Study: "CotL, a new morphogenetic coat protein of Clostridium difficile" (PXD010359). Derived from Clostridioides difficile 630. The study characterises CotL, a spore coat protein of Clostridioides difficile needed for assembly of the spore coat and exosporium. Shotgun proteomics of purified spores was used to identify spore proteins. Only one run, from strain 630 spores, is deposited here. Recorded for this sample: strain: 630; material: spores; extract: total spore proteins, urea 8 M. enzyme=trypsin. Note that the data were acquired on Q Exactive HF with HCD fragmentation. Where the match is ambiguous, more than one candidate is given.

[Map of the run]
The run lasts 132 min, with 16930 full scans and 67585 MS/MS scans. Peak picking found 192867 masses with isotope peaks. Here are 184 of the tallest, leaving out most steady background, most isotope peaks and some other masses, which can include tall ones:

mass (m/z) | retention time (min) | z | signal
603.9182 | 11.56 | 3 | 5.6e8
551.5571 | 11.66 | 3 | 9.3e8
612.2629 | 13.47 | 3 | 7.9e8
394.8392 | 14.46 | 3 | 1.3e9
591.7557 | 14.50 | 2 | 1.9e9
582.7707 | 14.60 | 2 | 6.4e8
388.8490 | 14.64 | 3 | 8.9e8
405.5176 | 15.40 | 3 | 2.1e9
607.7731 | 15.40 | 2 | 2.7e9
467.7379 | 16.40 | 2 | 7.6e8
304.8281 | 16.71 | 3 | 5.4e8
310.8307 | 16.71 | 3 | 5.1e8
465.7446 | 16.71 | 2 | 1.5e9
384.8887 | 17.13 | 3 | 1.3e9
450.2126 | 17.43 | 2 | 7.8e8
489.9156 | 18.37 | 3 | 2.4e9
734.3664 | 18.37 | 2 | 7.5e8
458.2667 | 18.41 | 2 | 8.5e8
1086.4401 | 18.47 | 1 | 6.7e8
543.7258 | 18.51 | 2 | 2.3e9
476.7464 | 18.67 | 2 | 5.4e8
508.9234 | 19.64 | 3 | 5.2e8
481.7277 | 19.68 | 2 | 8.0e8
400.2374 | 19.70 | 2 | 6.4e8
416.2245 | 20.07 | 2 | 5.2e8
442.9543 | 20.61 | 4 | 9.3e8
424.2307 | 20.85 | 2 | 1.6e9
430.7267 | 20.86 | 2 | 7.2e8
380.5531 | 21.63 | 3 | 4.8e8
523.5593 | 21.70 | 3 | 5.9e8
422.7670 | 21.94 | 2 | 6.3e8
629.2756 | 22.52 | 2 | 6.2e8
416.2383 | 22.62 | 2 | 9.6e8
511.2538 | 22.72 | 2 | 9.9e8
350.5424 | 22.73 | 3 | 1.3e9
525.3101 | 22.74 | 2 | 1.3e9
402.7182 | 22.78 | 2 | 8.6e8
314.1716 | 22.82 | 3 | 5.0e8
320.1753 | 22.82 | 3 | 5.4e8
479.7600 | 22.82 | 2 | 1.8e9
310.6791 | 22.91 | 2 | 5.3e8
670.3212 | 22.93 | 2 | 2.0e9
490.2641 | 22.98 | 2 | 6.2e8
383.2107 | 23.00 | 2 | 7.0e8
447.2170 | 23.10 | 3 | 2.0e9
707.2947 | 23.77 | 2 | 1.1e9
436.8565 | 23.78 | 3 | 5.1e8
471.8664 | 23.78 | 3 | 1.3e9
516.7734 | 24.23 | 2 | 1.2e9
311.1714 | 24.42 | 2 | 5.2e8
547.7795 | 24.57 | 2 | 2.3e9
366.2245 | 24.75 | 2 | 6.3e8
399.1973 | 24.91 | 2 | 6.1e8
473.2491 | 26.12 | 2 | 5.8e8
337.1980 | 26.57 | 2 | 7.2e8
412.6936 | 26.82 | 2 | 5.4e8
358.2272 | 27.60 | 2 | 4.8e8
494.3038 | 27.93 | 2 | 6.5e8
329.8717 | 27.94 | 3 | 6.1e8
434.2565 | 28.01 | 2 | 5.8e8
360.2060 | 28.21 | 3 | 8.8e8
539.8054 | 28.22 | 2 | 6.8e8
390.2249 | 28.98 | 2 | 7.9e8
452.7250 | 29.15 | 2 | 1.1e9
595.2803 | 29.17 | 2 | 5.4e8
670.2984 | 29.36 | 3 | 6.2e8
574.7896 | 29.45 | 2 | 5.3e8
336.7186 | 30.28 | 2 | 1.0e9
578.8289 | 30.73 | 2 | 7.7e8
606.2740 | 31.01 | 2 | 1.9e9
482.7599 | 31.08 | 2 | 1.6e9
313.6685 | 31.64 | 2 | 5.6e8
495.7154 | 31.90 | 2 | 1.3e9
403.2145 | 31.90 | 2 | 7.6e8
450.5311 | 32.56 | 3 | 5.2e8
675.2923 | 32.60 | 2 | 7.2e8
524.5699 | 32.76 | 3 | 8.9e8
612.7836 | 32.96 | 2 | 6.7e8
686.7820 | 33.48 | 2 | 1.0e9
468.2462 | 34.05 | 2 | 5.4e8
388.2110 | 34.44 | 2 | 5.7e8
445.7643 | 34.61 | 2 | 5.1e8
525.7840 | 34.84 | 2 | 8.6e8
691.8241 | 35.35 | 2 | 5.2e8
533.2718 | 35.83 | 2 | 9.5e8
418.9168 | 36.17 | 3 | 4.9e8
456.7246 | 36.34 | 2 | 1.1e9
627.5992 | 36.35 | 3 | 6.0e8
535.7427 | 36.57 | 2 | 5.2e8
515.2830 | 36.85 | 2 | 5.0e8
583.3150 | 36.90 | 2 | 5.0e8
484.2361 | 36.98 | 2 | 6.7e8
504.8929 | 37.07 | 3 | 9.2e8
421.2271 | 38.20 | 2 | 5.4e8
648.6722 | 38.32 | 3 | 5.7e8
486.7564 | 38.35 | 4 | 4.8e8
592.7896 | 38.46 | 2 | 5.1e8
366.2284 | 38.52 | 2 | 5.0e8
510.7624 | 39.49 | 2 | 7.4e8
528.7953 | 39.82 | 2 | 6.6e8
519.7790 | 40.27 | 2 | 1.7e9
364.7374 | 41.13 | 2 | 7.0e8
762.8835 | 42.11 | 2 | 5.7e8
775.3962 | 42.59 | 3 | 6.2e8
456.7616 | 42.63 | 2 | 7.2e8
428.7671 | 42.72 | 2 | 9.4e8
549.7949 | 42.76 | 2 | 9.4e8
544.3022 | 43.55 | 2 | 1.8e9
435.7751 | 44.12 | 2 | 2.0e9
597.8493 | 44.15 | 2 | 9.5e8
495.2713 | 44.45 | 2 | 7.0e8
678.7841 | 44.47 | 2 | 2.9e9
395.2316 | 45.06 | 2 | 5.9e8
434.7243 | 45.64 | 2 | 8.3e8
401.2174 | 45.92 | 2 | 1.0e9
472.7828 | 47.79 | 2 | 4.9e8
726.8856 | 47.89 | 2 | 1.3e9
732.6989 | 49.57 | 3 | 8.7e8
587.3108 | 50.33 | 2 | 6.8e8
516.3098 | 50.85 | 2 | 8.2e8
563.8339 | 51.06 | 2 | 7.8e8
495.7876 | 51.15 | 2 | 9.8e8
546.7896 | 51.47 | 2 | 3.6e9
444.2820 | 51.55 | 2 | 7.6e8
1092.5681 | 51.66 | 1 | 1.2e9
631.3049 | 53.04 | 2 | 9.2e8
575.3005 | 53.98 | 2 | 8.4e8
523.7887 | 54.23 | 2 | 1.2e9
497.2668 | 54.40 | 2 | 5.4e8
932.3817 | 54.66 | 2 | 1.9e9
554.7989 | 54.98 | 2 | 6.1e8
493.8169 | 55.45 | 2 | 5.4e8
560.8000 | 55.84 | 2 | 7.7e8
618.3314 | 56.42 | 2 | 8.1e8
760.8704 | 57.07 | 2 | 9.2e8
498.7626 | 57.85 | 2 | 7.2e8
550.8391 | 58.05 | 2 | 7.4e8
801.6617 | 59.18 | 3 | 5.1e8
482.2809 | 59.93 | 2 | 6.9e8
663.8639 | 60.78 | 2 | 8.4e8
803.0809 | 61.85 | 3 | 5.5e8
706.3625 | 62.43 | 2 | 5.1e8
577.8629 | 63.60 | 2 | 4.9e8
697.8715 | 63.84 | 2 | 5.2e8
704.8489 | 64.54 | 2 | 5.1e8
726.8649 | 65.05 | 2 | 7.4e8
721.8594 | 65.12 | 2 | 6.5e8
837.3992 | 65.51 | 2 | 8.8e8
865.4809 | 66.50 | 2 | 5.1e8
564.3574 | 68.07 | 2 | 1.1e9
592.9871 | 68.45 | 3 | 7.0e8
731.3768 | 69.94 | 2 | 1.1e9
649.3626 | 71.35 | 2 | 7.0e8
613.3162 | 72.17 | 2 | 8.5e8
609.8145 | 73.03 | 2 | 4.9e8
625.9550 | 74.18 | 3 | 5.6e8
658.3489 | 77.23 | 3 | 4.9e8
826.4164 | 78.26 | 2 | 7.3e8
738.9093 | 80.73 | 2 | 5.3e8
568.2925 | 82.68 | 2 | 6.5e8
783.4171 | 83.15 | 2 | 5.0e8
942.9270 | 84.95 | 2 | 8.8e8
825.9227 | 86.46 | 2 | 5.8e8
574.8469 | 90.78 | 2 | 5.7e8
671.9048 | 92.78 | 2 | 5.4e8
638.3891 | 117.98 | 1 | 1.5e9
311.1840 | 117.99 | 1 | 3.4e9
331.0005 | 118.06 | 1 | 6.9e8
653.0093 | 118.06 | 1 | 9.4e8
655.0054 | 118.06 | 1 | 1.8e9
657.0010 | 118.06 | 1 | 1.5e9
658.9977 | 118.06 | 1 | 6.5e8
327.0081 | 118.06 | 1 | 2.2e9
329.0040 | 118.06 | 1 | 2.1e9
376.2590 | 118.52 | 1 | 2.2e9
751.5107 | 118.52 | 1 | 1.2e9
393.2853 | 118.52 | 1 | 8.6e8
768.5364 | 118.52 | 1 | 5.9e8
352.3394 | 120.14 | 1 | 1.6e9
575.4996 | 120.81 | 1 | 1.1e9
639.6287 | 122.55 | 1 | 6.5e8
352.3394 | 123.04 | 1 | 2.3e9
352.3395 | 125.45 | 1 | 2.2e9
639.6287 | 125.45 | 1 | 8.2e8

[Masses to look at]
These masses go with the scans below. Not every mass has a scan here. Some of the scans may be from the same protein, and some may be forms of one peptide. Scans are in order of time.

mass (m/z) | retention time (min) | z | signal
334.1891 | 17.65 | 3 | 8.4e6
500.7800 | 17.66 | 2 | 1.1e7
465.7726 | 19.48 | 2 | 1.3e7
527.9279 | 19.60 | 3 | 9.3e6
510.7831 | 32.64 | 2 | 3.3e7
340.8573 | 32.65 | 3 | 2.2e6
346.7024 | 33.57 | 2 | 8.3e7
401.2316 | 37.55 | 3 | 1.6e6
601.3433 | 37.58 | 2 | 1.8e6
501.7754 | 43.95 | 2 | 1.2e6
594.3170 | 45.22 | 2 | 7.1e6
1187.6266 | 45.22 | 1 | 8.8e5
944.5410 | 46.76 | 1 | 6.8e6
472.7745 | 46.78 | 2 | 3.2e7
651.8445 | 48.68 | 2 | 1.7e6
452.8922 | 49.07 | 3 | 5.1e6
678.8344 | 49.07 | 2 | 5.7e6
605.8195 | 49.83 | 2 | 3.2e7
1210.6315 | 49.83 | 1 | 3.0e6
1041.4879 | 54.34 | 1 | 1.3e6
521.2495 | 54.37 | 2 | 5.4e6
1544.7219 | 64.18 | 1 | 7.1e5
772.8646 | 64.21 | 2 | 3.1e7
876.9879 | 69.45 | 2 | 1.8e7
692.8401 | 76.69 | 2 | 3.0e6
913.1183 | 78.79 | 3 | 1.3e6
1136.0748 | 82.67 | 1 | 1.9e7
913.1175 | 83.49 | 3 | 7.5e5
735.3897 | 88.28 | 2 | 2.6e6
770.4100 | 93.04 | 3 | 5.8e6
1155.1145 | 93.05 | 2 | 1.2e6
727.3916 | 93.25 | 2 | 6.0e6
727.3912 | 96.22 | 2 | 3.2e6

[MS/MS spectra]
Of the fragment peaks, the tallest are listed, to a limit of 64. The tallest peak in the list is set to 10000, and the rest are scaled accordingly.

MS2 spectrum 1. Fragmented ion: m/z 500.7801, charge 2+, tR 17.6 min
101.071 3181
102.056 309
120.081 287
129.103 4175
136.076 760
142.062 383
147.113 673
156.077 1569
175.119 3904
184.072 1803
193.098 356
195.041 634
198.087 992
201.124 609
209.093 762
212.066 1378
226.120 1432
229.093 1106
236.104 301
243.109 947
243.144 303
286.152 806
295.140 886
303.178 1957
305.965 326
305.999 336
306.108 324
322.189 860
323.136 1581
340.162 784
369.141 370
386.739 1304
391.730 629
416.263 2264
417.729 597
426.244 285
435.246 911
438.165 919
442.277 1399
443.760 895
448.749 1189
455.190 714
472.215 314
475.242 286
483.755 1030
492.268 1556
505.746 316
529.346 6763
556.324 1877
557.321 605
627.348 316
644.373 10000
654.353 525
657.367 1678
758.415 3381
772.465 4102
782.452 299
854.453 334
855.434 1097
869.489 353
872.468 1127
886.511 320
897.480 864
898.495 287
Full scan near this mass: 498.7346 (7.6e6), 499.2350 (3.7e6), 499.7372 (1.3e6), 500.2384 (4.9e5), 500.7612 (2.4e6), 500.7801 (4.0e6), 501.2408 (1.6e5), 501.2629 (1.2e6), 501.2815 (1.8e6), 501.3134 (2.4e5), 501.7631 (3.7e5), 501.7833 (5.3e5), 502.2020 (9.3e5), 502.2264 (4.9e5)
Assignments: 101.071 is immonium Q, 175.119 is y1, 212.066 is b2-17, 229.093 is b2, 243.144 is int. NK, 286.152 is y2-17, 303.178 is y2, 340.162 is b3-17, 386.739 is y6^2+, 416.263 is y3, 435.246 is y7-17^2+, 443.760 is y7^2+, 455.190 is b4-17, 472.215 is b4, 492.268 is precursor-17^2+, 529.346 is y4, 627.348 is y5-17, 644.373 is y5, 772.465 is y6, 869.489 is y7-17, 886.511 is y7
Proposed peptide: NNKDLIQR (0.99)
From: ABC transporter substrate-binding protein (KRM00_001280, A0A9X8WPJ2)

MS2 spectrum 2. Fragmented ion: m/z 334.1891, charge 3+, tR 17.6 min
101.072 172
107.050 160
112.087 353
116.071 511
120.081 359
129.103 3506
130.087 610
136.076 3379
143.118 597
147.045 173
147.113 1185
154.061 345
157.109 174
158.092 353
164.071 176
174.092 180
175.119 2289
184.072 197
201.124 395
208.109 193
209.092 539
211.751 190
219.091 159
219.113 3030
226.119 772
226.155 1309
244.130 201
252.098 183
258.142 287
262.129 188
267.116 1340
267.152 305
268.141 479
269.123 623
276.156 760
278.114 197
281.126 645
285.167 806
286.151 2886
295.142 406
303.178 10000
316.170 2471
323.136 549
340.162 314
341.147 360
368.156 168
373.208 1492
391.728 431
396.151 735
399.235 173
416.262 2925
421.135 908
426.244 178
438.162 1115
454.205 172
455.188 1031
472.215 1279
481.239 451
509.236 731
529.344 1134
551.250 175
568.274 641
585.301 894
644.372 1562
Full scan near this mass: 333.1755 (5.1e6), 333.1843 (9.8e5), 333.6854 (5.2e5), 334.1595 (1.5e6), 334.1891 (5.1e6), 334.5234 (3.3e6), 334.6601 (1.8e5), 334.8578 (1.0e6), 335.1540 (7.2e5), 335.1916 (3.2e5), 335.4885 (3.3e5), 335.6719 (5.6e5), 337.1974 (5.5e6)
Same neutral mass as scan 1, in a different charge state and at about the same time. The peaks in common include scan 1's b4, y1, y2, y3, y4 and y5.
Assignments: 101.072 is immonium Q, 112.087 is immonium R-17, 157.109 is y1-18, 158.092 is y1-17, 175.119 is y1, 244.130 is int. KD, 285.167 is y2-18, 286.151 is y2-17, 303.178 is y2, 340.162 is b3-17, 399.235 is y3-17, 416.262 is y3, 454.205 is b4-18, 455.188 is b4-17, 472.215 is b4, 529.344 is y4, 568.274 is b5-17, 585.301 is b5, 644.372 is y5
Proposed peptide: NNKDLIQR (0.99)
From: ABC transporter substrate-binding protein (KRM00_001280, A0A9X8WPJ2)

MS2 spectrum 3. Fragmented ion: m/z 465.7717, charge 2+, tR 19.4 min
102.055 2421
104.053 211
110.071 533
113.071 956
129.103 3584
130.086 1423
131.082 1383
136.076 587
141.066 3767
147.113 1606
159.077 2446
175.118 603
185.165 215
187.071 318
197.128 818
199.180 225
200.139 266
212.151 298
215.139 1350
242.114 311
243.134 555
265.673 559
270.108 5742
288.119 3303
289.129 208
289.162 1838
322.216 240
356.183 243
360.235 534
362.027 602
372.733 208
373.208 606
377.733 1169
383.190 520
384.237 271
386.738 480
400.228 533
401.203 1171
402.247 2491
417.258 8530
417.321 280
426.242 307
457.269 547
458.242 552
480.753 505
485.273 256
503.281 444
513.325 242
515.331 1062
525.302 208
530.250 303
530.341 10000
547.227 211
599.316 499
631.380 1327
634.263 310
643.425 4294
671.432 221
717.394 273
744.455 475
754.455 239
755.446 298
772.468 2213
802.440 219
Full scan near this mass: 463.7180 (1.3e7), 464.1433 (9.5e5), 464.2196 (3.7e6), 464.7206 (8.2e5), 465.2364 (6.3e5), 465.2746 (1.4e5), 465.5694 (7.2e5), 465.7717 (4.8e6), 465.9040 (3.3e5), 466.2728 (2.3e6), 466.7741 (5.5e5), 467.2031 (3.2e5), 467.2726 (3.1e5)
Assignments: 102.055 is immonium E, 129.103 is y1-18, 130.086 is y1-17, 131.082 is a2, 141.066 is b2-18, 147.113 is y1, 159.077 is b2, 215.139 is int. EI-28, 243.134 is int. EI, 265.673 is y5^2+, 270.108 is b3-18, 288.119 is b3, 322.216 is y6^2+, 360.235 is y3, 373.208 is a4, 377.733 is y7-18^2+, 383.190 is b4-18, 384.237 is int. LGGR, 386.738 is y7^2+, 400.228 is y4-17, 401.203 is b4, 417.258 is y4, 457.269 is int. TEIL, 530.341 is y5, 643.425 is y6, 754.455 is y7-18, 755.446 is y7-17, 772.468 is y7
Proposed peptide: GTEILGGRK (0.99)
From: ABC transporter substrate-binding protein (KRM00_001280, A0A9X8WPJ2)

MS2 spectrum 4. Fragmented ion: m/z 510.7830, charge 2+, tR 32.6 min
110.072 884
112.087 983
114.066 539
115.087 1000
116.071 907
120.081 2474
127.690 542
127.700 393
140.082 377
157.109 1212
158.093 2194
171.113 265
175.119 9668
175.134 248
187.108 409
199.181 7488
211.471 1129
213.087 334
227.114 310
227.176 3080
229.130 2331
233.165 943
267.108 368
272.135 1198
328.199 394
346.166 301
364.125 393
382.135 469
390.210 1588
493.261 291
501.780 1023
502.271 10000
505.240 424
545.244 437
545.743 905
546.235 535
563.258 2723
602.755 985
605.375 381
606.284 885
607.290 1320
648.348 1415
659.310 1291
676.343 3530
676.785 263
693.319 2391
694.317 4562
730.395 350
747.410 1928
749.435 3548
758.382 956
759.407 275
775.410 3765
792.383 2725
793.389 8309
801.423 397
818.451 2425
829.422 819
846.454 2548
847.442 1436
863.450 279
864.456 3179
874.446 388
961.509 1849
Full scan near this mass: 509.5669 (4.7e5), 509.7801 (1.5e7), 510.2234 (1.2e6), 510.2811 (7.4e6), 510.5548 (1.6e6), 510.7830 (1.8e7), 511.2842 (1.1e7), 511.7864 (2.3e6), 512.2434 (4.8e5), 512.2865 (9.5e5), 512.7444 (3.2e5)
Assignments: 112.087 is immonium R-17, 120.081 is immonium F, 157.109 is y1-18, 158.093 is y1-17, 171.113 is int. VA, 175.119 is y1, 229.130 is y2-17, 272.135 is b2, 328.199 is y3-17, 501.780 is precursor-18^2+, 502.271 is precursor-17^2+, 545.244 is b5-18, 546.235 is b5-17, 563.258 is b5, 605.375 is y5, 648.348 is a6, 659.310 is b6-17, 676.343 is b6, 749.435 is y7, 758.382 is b7-17, 775.410 is b7, 818.451 is a8, 829.422 is b8-17, 846.454 is b8, 864.456 is y8
Proposed peptide: RDGSFLVAR (0.99)
From: ABC transporter substrate-binding protein (KRM00_001280, A0A9X8WPJ2)
Likely also present: LIVSTDASGR [z=2] - 227.176 is b2, 390.210 is y4, 505.240 is y5, 606.284 is y6, 693.319 is y7, 792.383 is y8

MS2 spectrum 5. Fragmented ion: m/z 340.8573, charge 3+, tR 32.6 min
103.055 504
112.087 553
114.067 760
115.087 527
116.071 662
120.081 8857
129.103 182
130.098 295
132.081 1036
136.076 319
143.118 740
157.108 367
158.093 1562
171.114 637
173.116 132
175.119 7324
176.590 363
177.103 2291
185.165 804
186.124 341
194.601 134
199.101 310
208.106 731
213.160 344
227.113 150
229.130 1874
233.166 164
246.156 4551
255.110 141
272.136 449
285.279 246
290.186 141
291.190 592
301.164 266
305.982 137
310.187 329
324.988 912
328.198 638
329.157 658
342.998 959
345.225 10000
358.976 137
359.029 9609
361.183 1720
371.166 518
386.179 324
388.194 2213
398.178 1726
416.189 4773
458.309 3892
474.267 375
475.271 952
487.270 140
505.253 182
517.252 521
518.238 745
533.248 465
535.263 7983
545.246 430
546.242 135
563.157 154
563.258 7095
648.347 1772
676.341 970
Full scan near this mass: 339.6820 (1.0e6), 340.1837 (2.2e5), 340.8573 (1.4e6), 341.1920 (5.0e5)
Same neutral mass as scan 4, in a different charge state and at about the same time. Shared peaks include that scan's b2, b5, b6 and y1.
Assignments: 112.087 is immonium R-17, 120.081 is immonium F, 143.118 is int. VA-28, 157.108 is y1-18, 158.093 is y1-17, 171.114 is int. VA, 173.116 is y3^2+, 175.119 is y1, 185.165 is int. LV-28, 213.160 is int. LV, 229.130 is y2-17, 246.156 is y2, 255.110 is b2-17, 272.136 is b2, 301.164 is a3, 328.198 is y3-17, 329.157 is b3, 345.225 is y3, 388.194 is a4, 398.178 is b4-18, 416.189 is b4, 458.309 is y4, 535.263 is a5, 545.246 is b5-18, 563.258 is b5, 648.347 is a6, 676.341 is b6
Proposed peptide: RDGSFLVAR (0.99)
From: ABC transporter substrate-binding protein (KRM00_001280, A0A9X8WPJ2)

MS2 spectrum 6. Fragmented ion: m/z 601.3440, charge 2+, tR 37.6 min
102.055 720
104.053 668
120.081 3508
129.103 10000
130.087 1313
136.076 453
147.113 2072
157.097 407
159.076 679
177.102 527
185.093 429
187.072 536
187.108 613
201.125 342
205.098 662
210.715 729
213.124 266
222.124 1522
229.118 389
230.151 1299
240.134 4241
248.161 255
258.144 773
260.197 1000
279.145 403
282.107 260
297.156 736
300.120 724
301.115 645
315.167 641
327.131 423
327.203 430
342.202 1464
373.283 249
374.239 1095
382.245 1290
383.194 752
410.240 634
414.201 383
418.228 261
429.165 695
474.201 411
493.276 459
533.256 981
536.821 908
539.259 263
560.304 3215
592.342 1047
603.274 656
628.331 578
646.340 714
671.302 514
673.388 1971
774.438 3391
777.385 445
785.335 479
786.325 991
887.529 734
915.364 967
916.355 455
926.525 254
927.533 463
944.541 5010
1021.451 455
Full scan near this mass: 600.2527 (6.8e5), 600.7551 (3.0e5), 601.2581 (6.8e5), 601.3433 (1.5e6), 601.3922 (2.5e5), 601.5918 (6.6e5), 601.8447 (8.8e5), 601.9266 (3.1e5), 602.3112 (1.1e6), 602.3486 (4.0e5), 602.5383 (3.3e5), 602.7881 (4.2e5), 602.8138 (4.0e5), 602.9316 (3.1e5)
Assignments: 102.055 is a1, 129.103 is y1-18, 130.087 is y1-17, 147.113 is y1, 159.076 is int. GE-28, 187.072 is int. GE, 230.151 is a2, 240.134 is b2-18, 258.144 is b2, 260.197 is y2, 297.156 is b3-18, 301.115 is int. GEN, 315.167 is b3, 374.239 is y3, 410.240 is b4-18, 414.201 is int. IGEN, 536.821 is y10^2+, 560.304 is y5, 592.342 is precursor-18^2+, 673.388 is y6, 774.438 is y7, 887.529 is y8, 926.525 is y9-18, 944.541 is y9
Proposed peptide: EKGLTIGENLK (0.99)
From: ABC transporter substrate-binding protein (KRM00_001280, A0A9X8WPJ2)

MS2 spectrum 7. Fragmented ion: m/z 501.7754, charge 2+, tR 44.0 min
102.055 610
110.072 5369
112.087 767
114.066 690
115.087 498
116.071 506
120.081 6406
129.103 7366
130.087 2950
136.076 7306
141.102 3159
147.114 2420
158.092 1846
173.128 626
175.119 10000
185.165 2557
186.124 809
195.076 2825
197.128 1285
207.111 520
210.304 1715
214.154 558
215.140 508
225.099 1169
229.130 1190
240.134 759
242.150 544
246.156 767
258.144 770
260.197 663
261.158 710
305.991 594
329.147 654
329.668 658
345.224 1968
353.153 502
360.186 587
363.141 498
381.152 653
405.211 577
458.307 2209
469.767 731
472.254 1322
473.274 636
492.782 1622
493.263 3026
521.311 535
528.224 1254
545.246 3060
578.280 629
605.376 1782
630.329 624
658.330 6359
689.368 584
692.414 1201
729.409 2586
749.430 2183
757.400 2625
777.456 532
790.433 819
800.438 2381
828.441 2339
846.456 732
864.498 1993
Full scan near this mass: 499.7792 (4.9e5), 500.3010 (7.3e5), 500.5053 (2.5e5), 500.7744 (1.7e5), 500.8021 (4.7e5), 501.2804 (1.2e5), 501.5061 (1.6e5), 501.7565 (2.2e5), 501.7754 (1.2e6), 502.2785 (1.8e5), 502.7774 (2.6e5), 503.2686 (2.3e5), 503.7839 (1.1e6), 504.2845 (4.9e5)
Against scan 5, the neutral mass is about 18.01 Da lighter. The peaks in common include scan 5's y1, y2, y3 and y4. Shifted by that mass: that scan's b5 to 545.246, b6 to 658.330.
Assignments: 112.087 is immonium R-17, 120.081 is immonium F, 158.092 is y1-17, 175.119 is y1, 229.130 is y2-17, 246.156 is y2, 261.158 is int. FL, 329.668 is b6^2+, 345.224 is y3, 381.152 is b4-17, 405.211 is int. GSFL, 458.307 is y4, 493.263 is precursor-17^2+, 528.224 is b5-17, 545.246 is b5, 605.376 is y5, 658.330 is b6, 692.414 is y6, 729.409 is a7, 749.430 is y7, 757.400 is b7, 800.438 is a8, 828.441 is b8, 846.456 is y8
Proposed peptide: RD[Dehydrated]GSFLVAR (0.90)
From: ABC transporter substrate-binding protein (KRM00_001280, A0A9X8WPJ2)

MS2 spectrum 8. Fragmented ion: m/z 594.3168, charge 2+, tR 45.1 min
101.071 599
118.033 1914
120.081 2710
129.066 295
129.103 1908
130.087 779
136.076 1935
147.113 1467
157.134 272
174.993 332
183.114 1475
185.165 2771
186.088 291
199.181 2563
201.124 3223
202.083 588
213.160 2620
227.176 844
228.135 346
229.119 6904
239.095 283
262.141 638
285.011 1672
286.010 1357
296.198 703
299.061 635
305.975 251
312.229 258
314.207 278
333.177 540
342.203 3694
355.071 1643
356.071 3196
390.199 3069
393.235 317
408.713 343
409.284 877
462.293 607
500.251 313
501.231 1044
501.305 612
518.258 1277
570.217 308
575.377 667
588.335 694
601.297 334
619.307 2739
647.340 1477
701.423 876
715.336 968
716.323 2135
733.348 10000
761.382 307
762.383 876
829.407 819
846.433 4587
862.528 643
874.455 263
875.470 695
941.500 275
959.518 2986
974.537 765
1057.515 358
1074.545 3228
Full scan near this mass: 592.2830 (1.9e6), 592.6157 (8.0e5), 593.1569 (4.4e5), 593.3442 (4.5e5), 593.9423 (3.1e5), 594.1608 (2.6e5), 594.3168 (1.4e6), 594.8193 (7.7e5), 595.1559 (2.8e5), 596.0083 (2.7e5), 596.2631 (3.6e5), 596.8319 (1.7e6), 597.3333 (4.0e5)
Assignments: 101.071 is immonium Q, 129.066 is int. GA, 129.103 is y1-18, 130.087 is y1-17, 147.113 is y1, 186.088 is int. QG, 199.181 is int. LI-28, 201.124 is a2, 227.176 is int. LI, 228.135 is int. IN, 229.119 is b2, 262.141 is y2, 314.207 is a3, 333.177 is y3, 342.203 is b3, 390.199 is y4, 500.251 is y5-18, 501.231 is y5-17, 518.258 is y5, 601.297 is y6-18, 619.307 is y6, 715.336 is y7-18, 716.323 is y7-17, 733.348 is y7, 829.407 is y8-17, 846.433 is y8, 941.500 is y9-18, 959.518 is y9, 1057.515 is y10-17, 1074.545 is y10
Proposed peptide: IDLINTQGADK (0.99)
From: ABC transporter substrate-binding protein (KRM00_001280, A0A9X8WPJ2)

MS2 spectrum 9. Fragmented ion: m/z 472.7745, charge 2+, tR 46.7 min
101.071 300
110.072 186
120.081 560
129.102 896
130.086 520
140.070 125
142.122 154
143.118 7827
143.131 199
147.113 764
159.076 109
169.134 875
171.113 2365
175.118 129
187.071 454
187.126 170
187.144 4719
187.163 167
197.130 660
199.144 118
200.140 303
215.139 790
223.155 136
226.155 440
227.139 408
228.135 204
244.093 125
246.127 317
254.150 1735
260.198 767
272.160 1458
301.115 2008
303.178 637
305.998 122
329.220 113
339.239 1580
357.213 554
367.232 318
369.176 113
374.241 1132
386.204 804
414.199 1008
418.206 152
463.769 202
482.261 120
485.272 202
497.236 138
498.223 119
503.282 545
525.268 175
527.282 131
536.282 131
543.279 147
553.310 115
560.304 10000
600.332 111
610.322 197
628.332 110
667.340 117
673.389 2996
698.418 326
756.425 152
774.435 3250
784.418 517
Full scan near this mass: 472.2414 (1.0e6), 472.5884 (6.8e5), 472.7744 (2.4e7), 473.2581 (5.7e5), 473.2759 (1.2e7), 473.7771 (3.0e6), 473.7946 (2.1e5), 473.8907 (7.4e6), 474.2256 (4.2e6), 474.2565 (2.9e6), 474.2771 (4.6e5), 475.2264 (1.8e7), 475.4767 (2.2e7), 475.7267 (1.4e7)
Compared with scan 6, the neutral mass is about 257.14 Da lighter. Recurring here: scan 6's y1, y2, y3, y5, y6 and y7.
Assignments: 129.102 is y1-18, 130.086 is y1-17, 143.118 is a2, 147.113 is y1, 159.076 is int. GE-28, 171.113 is b2, 187.071 is int. GE, 187.144 is int. LT-28, 197.130 is int. LT-18, 200.140 is int. NL-28, 215.139 is int. LT, 228.135 is int. NL, 244.093 is int. EN, 254.150 is b3-18, 260.198 is y2, 272.160 is b3, 301.115 is int. GEN, 357.213 is y3-17, 367.232 is b4-18, 374.241 is y3, 414.199 is int. IGEN, 463.769 is precursor-18^2+, 485.272 is y4-18, 503.282 is y4, 543.279 is y5-17, 560.304 is y5, 667.340 is b7-18, 673.389 is y6, 756.425 is y7-18, 774.435 is y7
Proposed peptide: GLTIGENLK (0.99)
From: ABC transporter substrate-binding protein (KRM00_001280, A0A9X8WPJ2)

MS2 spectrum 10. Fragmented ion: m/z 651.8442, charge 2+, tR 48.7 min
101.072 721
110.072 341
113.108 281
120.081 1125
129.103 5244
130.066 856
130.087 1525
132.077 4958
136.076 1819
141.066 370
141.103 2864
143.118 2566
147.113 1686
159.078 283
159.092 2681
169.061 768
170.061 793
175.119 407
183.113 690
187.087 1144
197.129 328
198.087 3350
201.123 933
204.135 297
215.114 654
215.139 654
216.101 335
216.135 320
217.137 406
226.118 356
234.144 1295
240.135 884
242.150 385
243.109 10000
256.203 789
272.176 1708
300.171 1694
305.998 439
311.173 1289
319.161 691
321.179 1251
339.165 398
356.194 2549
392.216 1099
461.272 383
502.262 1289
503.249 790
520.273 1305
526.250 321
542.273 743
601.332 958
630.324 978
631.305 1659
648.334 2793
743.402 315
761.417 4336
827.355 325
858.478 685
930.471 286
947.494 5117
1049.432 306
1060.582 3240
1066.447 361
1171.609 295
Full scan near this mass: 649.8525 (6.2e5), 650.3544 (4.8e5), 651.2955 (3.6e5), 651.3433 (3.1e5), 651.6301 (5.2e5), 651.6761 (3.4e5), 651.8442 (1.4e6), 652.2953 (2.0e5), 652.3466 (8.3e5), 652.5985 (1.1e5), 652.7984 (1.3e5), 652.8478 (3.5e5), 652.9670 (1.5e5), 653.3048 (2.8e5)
Assignments: 101.072 is immonium Q, 129.103 is y1-18, 130.087 is y1-17, 141.066 is int. AS-18, 147.113 is y1, 159.078 is int. AS, 159.092 is immonium W, 215.114 is a2, 216.135 is y2-18, 234.144 is y2, 242.150 is int. QL, 243.109 is b2, 272.176 is int. LW-28, 300.171 is int. LW, 321.179 is y3, 339.165 is b3-17, 356.194 is b3, 392.216 is y4, 502.262 is y5-18, 503.249 is y5-17, 520.273 is y5, 542.273 is b4, 630.324 is y6-18, 631.305 is y6-17, 648.334 is y6, 743.402 is y7-18, 761.417 is y7, 930.471 is y8-17, 947.494 is y8, 1060.582 is y9, 1171.609 is y10-17
Proposed peptide: [Carbamidomethyl]-GQLWIQQASSK (0.75) or something unlisted (0.25)
From: ABC transporter substrate-binding protein (KRM00_001280, A0A9X8WPJ2), if the peptide is right

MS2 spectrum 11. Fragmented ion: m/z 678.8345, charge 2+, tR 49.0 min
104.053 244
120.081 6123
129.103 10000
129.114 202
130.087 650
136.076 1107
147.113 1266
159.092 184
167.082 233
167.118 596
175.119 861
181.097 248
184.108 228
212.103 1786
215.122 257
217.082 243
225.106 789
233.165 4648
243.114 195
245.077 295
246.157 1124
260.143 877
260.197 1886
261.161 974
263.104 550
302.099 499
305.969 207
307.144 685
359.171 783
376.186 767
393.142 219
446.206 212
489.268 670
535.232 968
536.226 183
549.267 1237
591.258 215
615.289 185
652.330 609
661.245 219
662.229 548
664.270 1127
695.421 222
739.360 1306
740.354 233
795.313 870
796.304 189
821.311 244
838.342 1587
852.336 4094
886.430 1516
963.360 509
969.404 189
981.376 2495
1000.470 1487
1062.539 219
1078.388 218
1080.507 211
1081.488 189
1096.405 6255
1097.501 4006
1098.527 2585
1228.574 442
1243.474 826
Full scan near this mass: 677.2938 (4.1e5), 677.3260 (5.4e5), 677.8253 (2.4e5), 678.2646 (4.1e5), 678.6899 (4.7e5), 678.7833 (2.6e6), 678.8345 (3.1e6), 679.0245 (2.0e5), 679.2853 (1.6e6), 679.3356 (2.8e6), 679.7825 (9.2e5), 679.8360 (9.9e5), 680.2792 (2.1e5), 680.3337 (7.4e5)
Assignments: 104.053 is immonium M, 120.081 is immonium F, 129.103 is y1-18, 130.087 is y1-17, 136.076 is immonium Y, 147.113 is y1, 243.114 is b2-17, 260.143 is b2, 260.197 is y2, 359.171 is int. PNF, 393.142 is int. YND, 446.206 is int. PNFS, 489.268 is y4, 549.267 is y9^2+, 652.330 is y5, 739.360 is y6, 886.430 is y7, 1000.470 is y8, 1080.507 is y9-17, 1228.574 is y10
Proposed peptide: KMPNFSYNDLK (0.99)
From: ABC transporter substrate-binding protein (KRM00_001280, A0A9X8WPJ2)
Likely also present: LFDEGMEC[Carbamidomethyl]EAR [z=2] - 175.119 is y1, 246.157 is y2, 261.161 is b2, 376.186 is b3, 535.232 is y4, 664.270 is y5, 795.313 is y6, 852.336 is y7, 981.376 is y8, 1096.405 is y9, 1243.474 is y10

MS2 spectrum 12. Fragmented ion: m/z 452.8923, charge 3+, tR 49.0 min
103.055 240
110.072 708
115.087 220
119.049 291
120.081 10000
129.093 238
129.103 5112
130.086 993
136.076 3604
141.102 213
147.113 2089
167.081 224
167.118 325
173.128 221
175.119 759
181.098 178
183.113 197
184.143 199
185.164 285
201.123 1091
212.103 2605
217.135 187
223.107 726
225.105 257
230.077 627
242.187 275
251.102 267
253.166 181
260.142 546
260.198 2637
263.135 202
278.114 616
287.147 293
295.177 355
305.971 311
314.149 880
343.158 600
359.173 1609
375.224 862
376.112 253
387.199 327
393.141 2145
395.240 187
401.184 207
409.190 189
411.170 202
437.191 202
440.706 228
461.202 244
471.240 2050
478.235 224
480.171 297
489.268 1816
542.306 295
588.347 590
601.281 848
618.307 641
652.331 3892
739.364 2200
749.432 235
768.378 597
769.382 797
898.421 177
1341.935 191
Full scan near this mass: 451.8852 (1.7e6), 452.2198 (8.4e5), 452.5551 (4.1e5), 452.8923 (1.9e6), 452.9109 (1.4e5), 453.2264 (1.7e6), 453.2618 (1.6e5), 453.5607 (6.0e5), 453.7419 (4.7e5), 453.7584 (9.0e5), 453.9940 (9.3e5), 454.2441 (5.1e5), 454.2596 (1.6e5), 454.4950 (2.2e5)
Same neutral mass as scan 11, at another charge and at about the same time. Shared peaks include that scan's b2, y1, y2, y4, y5 and y6.
Assignments: 120.081 is immonium F, 129.103 is y1-18, 130.086 is y1-17, 136.076 is immonium Y, 147.113 is y1, 212.103 is int. PN, 223.107 is int. SY-28, 230.077 is int. ND, 242.187 is y2-18, 251.102 is int. SY, 260.142 is b2, 260.198 is y2, 278.114 is int. YN, 359.173 is int. PNF, 375.224 is y3, 393.141 is int. YND, 471.240 is b4, 480.171 is int. SYND, 489.268 is y4, 601.281 is b5-17, 618.307 is b5, 652.331 is y5, 739.364 is y6
Proposed peptide: KMPNFSYNDLK (0.99)
From: ABC transporter substrate-binding protein (KRM00_001280, A0A9X8WPJ2)

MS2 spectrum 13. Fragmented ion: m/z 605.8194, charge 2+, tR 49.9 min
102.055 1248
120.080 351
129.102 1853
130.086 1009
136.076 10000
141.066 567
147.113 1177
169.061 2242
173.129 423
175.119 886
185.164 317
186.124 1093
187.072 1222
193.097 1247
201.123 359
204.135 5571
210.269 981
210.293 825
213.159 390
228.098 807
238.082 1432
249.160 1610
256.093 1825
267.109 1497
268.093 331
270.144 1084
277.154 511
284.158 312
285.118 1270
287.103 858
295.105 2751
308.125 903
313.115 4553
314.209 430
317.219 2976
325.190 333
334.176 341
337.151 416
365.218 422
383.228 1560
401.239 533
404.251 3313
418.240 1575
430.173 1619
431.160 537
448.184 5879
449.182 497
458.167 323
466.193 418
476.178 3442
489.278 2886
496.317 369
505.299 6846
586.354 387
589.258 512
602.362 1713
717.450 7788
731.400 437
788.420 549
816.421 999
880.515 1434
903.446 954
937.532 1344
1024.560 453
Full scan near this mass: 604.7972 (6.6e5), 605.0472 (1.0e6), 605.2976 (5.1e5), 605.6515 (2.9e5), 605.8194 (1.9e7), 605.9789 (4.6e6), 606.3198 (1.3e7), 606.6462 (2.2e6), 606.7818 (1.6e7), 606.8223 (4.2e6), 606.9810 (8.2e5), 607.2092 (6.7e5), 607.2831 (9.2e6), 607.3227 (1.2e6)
Assignments: 102.055 is a1, 129.102 is y1-18, 130.086 is y1-17, 136.076 is immonium Y, 147.113 is y1, 169.061 is b2-18, 173.129 is int. VT-28, 185.164 is int. IV-28, 186.124 is y2-18, 187.072 is b2, 201.123 is int. VT, 204.135 is y2, 213.159 is int. IV, 249.160 is int. YI-28, 256.093 is b3-18, 277.154 is int. YI, 308.125 is int. SGY, 313.115 is b4-18, 314.209 is int. IVT, 317.219 is y3, 334.176 is int. GYI, 401.239 is int. IVTS, 404.251 is y4, 476.178 is b5-18, 505.299 is y5, 586.354 is y6-18, 589.258 is b6-18, 717.450 is y7, 880.515 is y8, 937.532 is y9, 1024.560 is y10
Proposed peptide: EGSGYIVTSIGK (0.99)
From: ABC transporter substrate-binding protein (KRM00_001280, A0A9X8WPJ2)

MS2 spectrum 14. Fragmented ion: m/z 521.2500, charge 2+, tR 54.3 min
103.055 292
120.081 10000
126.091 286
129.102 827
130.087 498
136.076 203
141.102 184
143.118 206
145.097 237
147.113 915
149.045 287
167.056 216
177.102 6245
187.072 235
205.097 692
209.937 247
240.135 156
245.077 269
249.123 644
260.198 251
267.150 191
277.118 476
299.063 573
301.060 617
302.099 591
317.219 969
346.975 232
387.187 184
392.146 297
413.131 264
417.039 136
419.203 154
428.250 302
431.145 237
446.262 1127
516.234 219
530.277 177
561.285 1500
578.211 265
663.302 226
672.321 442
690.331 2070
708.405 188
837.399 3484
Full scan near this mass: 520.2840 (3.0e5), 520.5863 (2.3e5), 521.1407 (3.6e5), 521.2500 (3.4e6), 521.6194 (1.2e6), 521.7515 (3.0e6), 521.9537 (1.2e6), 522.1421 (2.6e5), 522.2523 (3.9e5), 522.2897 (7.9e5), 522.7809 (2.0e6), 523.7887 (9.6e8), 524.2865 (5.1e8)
Assignments: 120.081 is immonium F, 129.102 is y1-18, 130.087 is y1-17, 147.113 is y1, 177.102 is a2, 187.072 is int. EG, 205.097 is b2, 245.077 is int. ED, 249.123 is int. FE-28, 260.198 is y2, 277.118 is int. FE, 302.099 is int. DEG, 317.219 is y3, 392.146 is int. FED, 419.203 is y7^2+, 428.250 is y4-18, 446.262 is y4, 561.285 is y5, 672.321 is y6-18, 690.331 is y6, 837.399 is y7
Proposed peptide: GFFEDEGIK (0.99)
From: ABC transporter substrate-binding protein (KRM00_001280, A0A9X8WPJ2)

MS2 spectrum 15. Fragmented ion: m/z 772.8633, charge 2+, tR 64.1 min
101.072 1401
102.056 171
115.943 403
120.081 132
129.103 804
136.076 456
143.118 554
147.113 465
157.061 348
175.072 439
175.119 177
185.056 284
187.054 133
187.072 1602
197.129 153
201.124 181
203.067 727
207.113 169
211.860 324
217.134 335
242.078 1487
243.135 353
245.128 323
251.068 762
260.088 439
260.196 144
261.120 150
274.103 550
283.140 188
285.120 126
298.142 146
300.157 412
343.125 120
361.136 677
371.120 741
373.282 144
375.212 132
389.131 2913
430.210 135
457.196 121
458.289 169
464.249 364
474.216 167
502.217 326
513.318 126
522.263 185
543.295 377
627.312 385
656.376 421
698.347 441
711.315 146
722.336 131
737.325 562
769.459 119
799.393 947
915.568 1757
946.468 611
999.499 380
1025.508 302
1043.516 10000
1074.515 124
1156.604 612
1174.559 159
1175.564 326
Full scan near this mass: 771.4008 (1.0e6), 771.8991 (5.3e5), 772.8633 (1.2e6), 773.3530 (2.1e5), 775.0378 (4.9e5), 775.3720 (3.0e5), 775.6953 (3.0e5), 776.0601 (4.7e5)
Assignments: 102.056 is immonium E, 120.081 is immonium F, 136.076 is immonium Y, 175.072 is a2, 175.119 is y1, 185.056 is b2-18, 187.072 is int. GE, 203.067 is b2, 217.134 is int. PF-28, 242.078 is b3-18, 243.135 is int. EI, 245.128 is int. PF, 260.088 is b3, 274.103 is int. SGE, 300.157 is int. GEI, 361.136 is a4, 371.120 is b4-18, 389.131 is b4, 464.249 is y4, 502.217 is b5, 522.263 is y9^2+, 627.312 is y5, 698.347 is y6, 799.393 is y7, 946.468 is y8, 1025.508 is y9-18, 1043.516 is y9, 1156.604 is y10
Proposed peptide: DSGEIPFTAYSTTR (0.99)
From: ABC transporter substrate-binding protein (KRM00_001280, A0A9X8WPJ2)

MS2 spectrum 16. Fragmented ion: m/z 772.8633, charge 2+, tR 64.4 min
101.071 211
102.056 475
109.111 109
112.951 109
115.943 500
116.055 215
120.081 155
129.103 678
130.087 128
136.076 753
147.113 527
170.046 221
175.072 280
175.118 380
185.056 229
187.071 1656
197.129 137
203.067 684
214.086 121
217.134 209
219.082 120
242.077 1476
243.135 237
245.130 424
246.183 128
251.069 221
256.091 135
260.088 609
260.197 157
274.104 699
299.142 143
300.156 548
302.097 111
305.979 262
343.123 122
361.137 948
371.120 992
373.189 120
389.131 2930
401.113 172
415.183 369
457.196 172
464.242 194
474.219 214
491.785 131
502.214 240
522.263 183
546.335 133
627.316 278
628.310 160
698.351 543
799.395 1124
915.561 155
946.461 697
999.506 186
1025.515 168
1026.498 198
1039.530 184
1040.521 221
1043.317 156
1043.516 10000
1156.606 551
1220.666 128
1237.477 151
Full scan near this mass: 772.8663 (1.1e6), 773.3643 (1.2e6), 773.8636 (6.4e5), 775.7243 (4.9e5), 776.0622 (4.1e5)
Same precursor as scan 15 and at about the same time. The peaks in common include scan 15's y4, y5, y6, y7, y8, y9, y9^2+ and y10.
Assignments: 102.056 is immonium E, 120.081 is immonium F, 136.076 is immonium Y, 175.072 is a2, 175.118 is y1, 185.056 is b2-18, 187.071 is int. GE, 203.067 is b2, 217.134 is int. PF-28, 242.077 is b3-18, 243.135 is int. EI, 245.130 is int. PF, 256.091 is int. SGE-18, 260.088 is b3, 274.104 is int. SGE, 300.156 is int. GEI, 361.137 is a4, 371.120 is b4-18, 389.131 is b4, 464.242 is y4, 474.219 is a5, 502.214 is b5, 522.263 is y9^2+, 627.316 is y5, 698.351 is y6, 799.395 is y7, 946.461 is y8, 1025.515 is y9-18, 1026.498 is y9-17, 1043.516 is y9, 1156.606 is y10
Proposed peptide: DSGEIPFTAYSTTR (0.99)
From: ABC transporter substrate-binding protein (KRM00_001280, A0A9X8WPJ2)

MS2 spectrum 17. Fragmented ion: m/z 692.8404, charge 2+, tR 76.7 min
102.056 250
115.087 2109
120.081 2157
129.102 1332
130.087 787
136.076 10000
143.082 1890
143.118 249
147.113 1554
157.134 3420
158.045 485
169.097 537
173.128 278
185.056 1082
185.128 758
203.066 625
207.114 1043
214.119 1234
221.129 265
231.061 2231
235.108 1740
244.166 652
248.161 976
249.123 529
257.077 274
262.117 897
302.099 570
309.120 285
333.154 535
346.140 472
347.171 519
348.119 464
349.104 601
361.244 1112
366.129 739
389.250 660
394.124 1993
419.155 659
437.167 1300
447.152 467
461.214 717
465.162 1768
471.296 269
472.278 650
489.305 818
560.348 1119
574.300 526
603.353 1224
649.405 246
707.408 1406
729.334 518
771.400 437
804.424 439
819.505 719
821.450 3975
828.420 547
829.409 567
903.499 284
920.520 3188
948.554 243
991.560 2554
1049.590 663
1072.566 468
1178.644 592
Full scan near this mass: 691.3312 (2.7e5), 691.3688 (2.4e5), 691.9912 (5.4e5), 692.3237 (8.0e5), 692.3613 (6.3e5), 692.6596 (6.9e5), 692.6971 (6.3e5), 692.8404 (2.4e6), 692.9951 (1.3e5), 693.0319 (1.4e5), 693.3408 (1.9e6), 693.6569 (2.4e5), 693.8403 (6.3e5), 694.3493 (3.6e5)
Assignments: 120.081 is immonium F, 129.102 is y1-18, 130.087 is y1-17, 136.076 is immonium Y, 147.113 is y1, 203.066 is a2, 207.114 is int. YA-28, 214.119 is int. VN, 231.061 is b2, 235.108 is int. YA, 248.161 is y2, 262.117 is int. NF, 333.154 is int. NFA, 347.171 is int. FAQ, 361.244 is y3, 366.129 is a3, 394.124 is b3, 437.167 is a4, 447.152 is b4-18, 461.214 is int. NFAQ, 465.162 is b4, 471.296 is y4-18, 472.278 is y4-17, 489.305 is y4, 707.408 is y6, 804.424 is y7-17, 821.450 is y7, 903.499 is y8-17, 920.520 is y8, 991.560 is y9
Proposed peptide: N[Deamidated]DYAVNFAQLTK (0.99)
From: ABC transporter substrate-binding protein (KRM00_001280, A0A9X8WPJ2)

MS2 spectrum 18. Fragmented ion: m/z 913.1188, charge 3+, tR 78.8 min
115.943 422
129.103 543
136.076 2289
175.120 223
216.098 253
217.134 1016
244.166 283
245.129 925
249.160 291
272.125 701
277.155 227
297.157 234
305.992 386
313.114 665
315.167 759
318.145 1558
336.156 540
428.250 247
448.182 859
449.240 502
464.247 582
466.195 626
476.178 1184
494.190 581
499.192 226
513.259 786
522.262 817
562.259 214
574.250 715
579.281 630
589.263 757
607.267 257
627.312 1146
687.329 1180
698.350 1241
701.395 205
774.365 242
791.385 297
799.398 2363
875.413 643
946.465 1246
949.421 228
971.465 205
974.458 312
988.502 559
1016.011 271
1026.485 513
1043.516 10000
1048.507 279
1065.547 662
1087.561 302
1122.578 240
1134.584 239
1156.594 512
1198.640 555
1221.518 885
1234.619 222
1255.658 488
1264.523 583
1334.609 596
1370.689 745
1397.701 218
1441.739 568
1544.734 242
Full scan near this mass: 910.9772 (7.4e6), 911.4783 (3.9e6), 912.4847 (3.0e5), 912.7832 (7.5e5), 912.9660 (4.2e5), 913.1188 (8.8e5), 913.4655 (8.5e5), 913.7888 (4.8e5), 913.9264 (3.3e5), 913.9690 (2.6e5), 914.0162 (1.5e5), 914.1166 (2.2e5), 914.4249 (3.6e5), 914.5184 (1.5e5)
Assignments: 136.076 is immonium Y, 175.120 is y1, 217.134 is int. PF-28, 245.129 is int. PF, 249.160 is int. YI-28, 277.155 is int. YI, 313.114 is b4-18, 318.145 is int. TAY-18, 336.156 is int. TAY, 464.247 is y4, 466.195 is a5, 476.178 is b5-18, 494.190 is b5, 513.259 is y9-18^2+, 522.262 is y9^2+, 579.281 is a6, 589.263 is b6-18, 607.267 is b6, 627.312 is y5, 698.350 is y6, 799.398 is y7, 946.465 is y8, 1016.011 is y19^2+, 1026.485 is y9-17, 1043.516 is y9, 1065.547 is y20^2+, 1156.594 is y10, 1544.734 is y14
Proposed peptide: EGSGYIVTSIGKDSGEIPFTAYSTTR at M+1 (0.90)
From: ABC transporter substrate-binding protein (KRM00_001280, A0A9X8WPJ2)

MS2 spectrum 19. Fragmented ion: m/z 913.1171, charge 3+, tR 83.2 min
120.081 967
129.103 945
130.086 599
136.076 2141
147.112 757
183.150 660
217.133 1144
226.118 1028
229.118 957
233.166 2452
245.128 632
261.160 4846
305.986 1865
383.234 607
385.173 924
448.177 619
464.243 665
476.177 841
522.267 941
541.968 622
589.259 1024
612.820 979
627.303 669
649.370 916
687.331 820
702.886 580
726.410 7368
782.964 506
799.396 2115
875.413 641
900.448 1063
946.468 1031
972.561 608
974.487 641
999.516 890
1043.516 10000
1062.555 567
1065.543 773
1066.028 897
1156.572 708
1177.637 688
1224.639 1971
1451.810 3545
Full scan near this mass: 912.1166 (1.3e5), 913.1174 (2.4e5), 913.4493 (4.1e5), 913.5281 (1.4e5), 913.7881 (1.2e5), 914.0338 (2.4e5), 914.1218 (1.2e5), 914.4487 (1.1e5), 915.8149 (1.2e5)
Assignments: 120.081 is immonium F, 136.076 is immonium Y, 464.243 is y4, 476.177 is b5-18, 522.267 is y9^2+, 589.259 is b6-18, 627.303 is y5, 799.396 is y7, 946.468 is y8, 1043.516 is y9, 1065.543 is y20^2+
Proposed peptide: EGSGYIVTSIGKDSGEIPFTAYSTTR at M+1 (0.60) or something unlisted (0.40)
From: ABC transporter substrate-binding protein (KRM00_001280, A0A9X8WPJ2), if the peptide is right

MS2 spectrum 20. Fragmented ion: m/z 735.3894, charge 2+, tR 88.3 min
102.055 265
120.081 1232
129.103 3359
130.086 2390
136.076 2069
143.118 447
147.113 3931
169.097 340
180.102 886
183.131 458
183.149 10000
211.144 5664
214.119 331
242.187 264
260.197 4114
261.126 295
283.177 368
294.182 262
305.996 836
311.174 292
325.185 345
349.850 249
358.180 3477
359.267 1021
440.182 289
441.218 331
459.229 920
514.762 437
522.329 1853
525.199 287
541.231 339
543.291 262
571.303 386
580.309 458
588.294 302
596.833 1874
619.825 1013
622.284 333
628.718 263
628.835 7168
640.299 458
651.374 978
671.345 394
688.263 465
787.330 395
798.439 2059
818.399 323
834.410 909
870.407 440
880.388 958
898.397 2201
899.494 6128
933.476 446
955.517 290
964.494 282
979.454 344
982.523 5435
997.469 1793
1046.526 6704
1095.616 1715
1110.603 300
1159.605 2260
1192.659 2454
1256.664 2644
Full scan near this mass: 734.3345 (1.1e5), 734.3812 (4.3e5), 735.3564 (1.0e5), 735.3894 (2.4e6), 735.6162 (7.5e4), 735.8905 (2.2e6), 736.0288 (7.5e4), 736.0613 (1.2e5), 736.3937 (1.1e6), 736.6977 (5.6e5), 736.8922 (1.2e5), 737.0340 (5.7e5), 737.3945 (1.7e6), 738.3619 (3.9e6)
Assignments: 102.055 is immonium E, 120.081 is immonium F, 129.103 is y1-18, 130.086 is y1-17, 136.076 is immonium Y, 147.113 is y1, 183.149 is int. PL-28, 211.144 is int. PL, 214.119 is b3, 242.187 is y2-18, 260.197 is y2, 261.126 is int. LM[Oxidation], 283.177 is a4, 311.174 is b4, 358.180 is int. PLM[Oxidation], 359.267 is y3, 440.182 is int. FEY, 459.229 is int. PLM[Oxidation]T, 514.762 is y8-18^2+, 522.329 is y4, 525.199 is int. M[Oxidation]TFE, 541.231 is int. TFEY, 571.303 is y9-18^2+, 580.309 is y9^2+, 596.833 is y10-64^2+, 619.825 is y10-18^2+, 628.835 is y10^2+, 651.374 is y5, 798.439 is y6, 899.494 is y7, 982.523 is y8-64, 1046.526 is y8, 1095.616 is y9-64, 1159.605 is y9, 1192.659 is y10-64, 1256.664 is y10
Proposed peptide: GGVPLM[Oxidation]TFEYVLK (0.99)
From: ABC transporter substrate-binding protein (KRM00_001280, A0A9X8WPJ2)

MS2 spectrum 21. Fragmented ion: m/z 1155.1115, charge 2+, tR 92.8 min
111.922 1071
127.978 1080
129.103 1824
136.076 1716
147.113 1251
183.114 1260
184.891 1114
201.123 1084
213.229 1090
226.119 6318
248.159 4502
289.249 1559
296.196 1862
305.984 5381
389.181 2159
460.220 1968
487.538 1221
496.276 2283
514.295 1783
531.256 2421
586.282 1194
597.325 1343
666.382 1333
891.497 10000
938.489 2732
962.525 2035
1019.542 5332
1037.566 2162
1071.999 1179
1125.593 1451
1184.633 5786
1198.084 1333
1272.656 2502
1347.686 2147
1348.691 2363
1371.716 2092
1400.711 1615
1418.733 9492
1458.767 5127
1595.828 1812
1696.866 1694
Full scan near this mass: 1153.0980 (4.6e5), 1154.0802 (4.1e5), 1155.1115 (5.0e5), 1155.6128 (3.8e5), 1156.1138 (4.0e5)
Assignments: 129.103 is y1-18, 136.076 is immonium Y, 147.113 is y1, 183.114 is b2-18, 201.123 is b2, 226.119 is int. PQ, 248.159 is y2, 296.196 is b3-18, 389.181 is int. PQY, 460.220 is int. YAPQ, 496.276 is b5-18, 514.295 is b5, 531.256 is int. PQYAA, 666.382 is y6, 891.497 is y8, 938.489 is b9, 962.525 is y9, 1019.542 is b10-18, 1037.566 is b10, 1125.593 is y10, 1184.633 is b11, 1272.656 is y11, 1347.686 is b12, 1348.691 is b12 iso1, 1371.716 is y12, 1400.711 is b13-18, 1418.733 is b13, 1458.767 is y13, 1595.828 is y14, 1696.866 is y15
Proposed peptide: VTIAEVTHSVFYAPQYAAITK (0.99)
From: ABC transporter substrate-binding protein (KRM00_001280, A0A9X8WPJ2)

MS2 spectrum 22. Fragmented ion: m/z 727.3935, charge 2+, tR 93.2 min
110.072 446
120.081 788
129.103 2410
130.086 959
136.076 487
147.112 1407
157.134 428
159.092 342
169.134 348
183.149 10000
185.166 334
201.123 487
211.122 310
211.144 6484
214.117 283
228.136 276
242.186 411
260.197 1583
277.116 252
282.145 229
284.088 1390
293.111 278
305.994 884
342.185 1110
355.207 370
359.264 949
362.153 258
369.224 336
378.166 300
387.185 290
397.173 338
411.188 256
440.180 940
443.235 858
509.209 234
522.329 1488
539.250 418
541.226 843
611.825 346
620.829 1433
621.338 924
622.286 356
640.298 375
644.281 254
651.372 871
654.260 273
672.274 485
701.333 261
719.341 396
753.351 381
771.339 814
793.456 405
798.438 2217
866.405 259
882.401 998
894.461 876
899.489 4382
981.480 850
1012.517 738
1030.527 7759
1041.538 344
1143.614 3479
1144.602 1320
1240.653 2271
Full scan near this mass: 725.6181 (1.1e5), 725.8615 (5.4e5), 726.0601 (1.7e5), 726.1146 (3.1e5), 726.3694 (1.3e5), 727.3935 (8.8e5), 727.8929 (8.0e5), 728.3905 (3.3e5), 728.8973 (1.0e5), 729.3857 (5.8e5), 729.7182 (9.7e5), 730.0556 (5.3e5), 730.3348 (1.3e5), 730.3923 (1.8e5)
Against scan 20, this peptide measures about 15.99 Da lighter. Recurring here: scan 20's b3, y1, y2, y3, y4, y5, y6 and y7. Moved by the same mass, divided by the ion's charge: that scan's y8 to 1030.527, y9 to 1143.614, y10 to 1240.653, y10^2+ to 620.829.
Assignments: 120.081 is immonium F, 129.103 is y1-18, 130.086 is y1-17, 136.076 is immonium Y, 147.112 is y1, 183.149 is int. PL-28, 211.144 is int. PL, 214.117 is b3, 242.186 is y2-18, 260.197 is y2, 277.116 is int. FE, 293.111 is int. EY, 342.185 is int. PLM, 359.264 is y3, 378.166 is int. TFE, 440.180 is int. FEY, 443.235 is int. PLMT, 509.209 is int. MTFE, 522.329 is y4, 539.250 is int. FEYV, 541.226 is int. TFEY, 611.825 is y10-18^2+, 620.829 is y10^2+, 651.372 is y5, 719.341 is int. PLMTFE, 798.438 is y6, 899.489 is y7, 1012.517 is y8-18, 1030.527 is y8, 1143.614 is y9, 1240.653 is y10
Proposed peptide: GGVPLMTFEYVLK (0.99)
From: ABC transporter substrate-binding protein (KRM00_001280, A0A9X8WPJ2)

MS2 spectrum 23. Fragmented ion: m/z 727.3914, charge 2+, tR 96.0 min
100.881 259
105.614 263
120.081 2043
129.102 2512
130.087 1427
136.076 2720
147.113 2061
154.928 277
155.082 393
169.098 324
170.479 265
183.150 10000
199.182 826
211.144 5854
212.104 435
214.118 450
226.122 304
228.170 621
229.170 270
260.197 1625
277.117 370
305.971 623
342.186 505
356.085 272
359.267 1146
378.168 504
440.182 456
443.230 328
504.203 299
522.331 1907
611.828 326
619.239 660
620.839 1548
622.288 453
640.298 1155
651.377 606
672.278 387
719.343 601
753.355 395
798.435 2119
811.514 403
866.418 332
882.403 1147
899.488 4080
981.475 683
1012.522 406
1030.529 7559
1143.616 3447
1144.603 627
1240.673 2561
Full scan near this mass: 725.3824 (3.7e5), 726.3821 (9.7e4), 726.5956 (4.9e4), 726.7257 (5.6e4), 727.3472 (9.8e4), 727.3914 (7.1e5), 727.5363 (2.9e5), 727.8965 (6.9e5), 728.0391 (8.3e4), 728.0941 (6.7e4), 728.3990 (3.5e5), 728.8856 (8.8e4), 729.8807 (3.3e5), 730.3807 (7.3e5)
The same precursor as scan 22, but 3 min later. Shared peaks include scan 22's y4, y5, y6, y7, y8, y9, y10 and y10^2+.
Assignments: 120.081 is immonium F, 129.102 is y1-18, 130.087 is y1-17, 136.076 is immonium Y, 147.113 is y1, 183.150 is int. PL-28, 211.144 is int. PL, 214.118 is b3, 260.197 is y2, 277.117 is int. FE, 342.186 is int. PLM, 359.267 is y3, 378.168 is int. TFE, 440.182 is int. FEY, 443.230 is int. PLMT, 522.331 is y4, 611.828 is y10-18^2+, 620.839 is y10^2+, 651.377 is y5, 719.343 is int. PLMTFE, 798.435 is y6, 899.488 is y7, 1012.522 is y8-18, 1030.529 is y8, 1143.616 is y9, 1240.673 is y10
Proposed peptide: GGVPLMTFEYVLK (0.99)
From: ABC transporter substrate-binding protein (KRM00_001280, A0A9X8WPJ2)

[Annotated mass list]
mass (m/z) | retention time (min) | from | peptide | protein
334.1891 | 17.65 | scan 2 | NNKDLIQR | ABC transporter substrate-binding protein (A0A9X8WPJ2)
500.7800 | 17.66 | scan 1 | NNKDLIQR | ABC transporter substrate-binding protein (A0A9X8WPJ2)
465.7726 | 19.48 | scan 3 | GTEILGGRK | ABC transporter substrate-binding protein (A0A9X8WPJ2)
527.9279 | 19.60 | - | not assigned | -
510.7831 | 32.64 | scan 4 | RDGSFLVAR | ABC transporter substrate-binding protein (A0A9X8WPJ2)
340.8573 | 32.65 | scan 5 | RDGSFLVAR | ABC transporter substrate-binding protein (A0A9X8WPJ2)
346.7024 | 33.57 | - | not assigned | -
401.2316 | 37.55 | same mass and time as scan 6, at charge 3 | EKGLTIGENLK | ABC transporter substrate-binding protein (A0A9X8WPJ2)
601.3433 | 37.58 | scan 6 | EKGLTIGENLK | ABC transporter substrate-binding protein (A0A9X8WPJ2)
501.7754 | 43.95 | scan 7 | RD[Dehydrated]GSFLVAR | ABC transporter substrate-binding protein (A0A9X8WPJ2)
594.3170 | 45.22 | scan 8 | IDLINTQGADK | ABC transporter substrate-binding protein (A0A9X8WPJ2)
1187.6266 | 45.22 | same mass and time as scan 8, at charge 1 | IDLINTQGADK | ABC transporter substrate-binding protein (A0A9X8WPJ2)
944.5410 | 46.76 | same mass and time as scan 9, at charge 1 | GLTIGENLK | ABC transporter substrate-binding protein (A0A9X8WPJ2)
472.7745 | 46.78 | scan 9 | GLTIGENLK | ABC transporter substrate-binding protein (A0A9X8WPJ2)
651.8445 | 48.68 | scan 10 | [Carbamidomethyl]-GQLWIQQASSK (uncertain) | ABC transporter substrate-binding protein (A0A9X8WPJ2), if the peptide is right
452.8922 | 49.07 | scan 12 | KMPNFSYNDLK | ABC transporter substrate-binding protein (A0A9X8WPJ2)
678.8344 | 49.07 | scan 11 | KMPNFSYNDLK | ABC transporter substrate-binding protein (A0A9X8WPJ2)
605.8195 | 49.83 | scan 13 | EGSGYIVTSIGK | ABC transporter substrate-binding protein (A0A9X8WPJ2)
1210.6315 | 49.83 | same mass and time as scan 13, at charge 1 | EGSGYIVTSIGK | ABC transporter substrate-binding protein (A0A9X8WPJ2)
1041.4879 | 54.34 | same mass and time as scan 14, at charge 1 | GFFEDEGIK | ABC transporter substrate-binding protein (A0A9X8WPJ2)
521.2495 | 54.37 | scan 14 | GFFEDEGIK | ABC transporter substrate-binding protein (A0A9X8WPJ2)
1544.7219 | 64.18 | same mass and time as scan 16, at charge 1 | DSGEIPFTAYSTTR | ABC transporter substrate-binding protein (A0A9X8WPJ2)
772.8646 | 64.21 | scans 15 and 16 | DSGEIPFTAYSTTR | ABC transporter substrate-binding protein (A0A9X8WPJ2)
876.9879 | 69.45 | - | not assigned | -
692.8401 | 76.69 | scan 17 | N[Deamidated]DYAVNFAQLTK | ABC transporter substrate-binding protein (A0A9X8WPJ2)
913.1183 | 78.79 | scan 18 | EGSGYIVTSIGKDSGEIPFTAYSTTR at M+1 | ABC transporter substrate-binding protein (A0A9X8WPJ2)
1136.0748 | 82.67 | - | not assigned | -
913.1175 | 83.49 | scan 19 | EGSGYIVTSIGKDSGEIPFTAYSTTR at M+1 (uncertain) | ABC transporter substrate-binding protein (A0A9X8WPJ2), if the peptide is right
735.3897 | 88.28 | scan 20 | GGVPLM[Oxidation]TFEYVLK | ABC transporter substrate-binding protein (A0A9X8WPJ2)
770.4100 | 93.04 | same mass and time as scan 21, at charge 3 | VTIAEVTHSVFYAPQYAAITK | ABC transporter substrate-binding protein (A0A9X8WPJ2)
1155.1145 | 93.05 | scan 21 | VTIAEVTHSVFYAPQYAAITK | ABC transporter substrate-binding protein (A0A9X8WPJ2)
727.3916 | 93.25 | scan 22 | GGVPLMTFEYVLK | ABC transporter substrate-binding protein (A0A9X8WPJ2)
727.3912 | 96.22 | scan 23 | GGVPLMTFEYVLK | ABC transporter substrate-binding protein (A0A9X8WPJ2)

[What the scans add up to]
- Scans 1, 2, 3, 4, 5, 6, 7, 8, 9, 11, 12, 13, 14, 15, 16, 17, 18, 20, 21, 22 and 23: 14 peptides of ABC transporter substrate-binding protein (KRM00_001280, A0A9X8WPJ2). These scans cover residues 42-82, 111-131, 133-176, 216-241 and 246-253 of its 349 residues. Scans 10 and 19 may belong here too.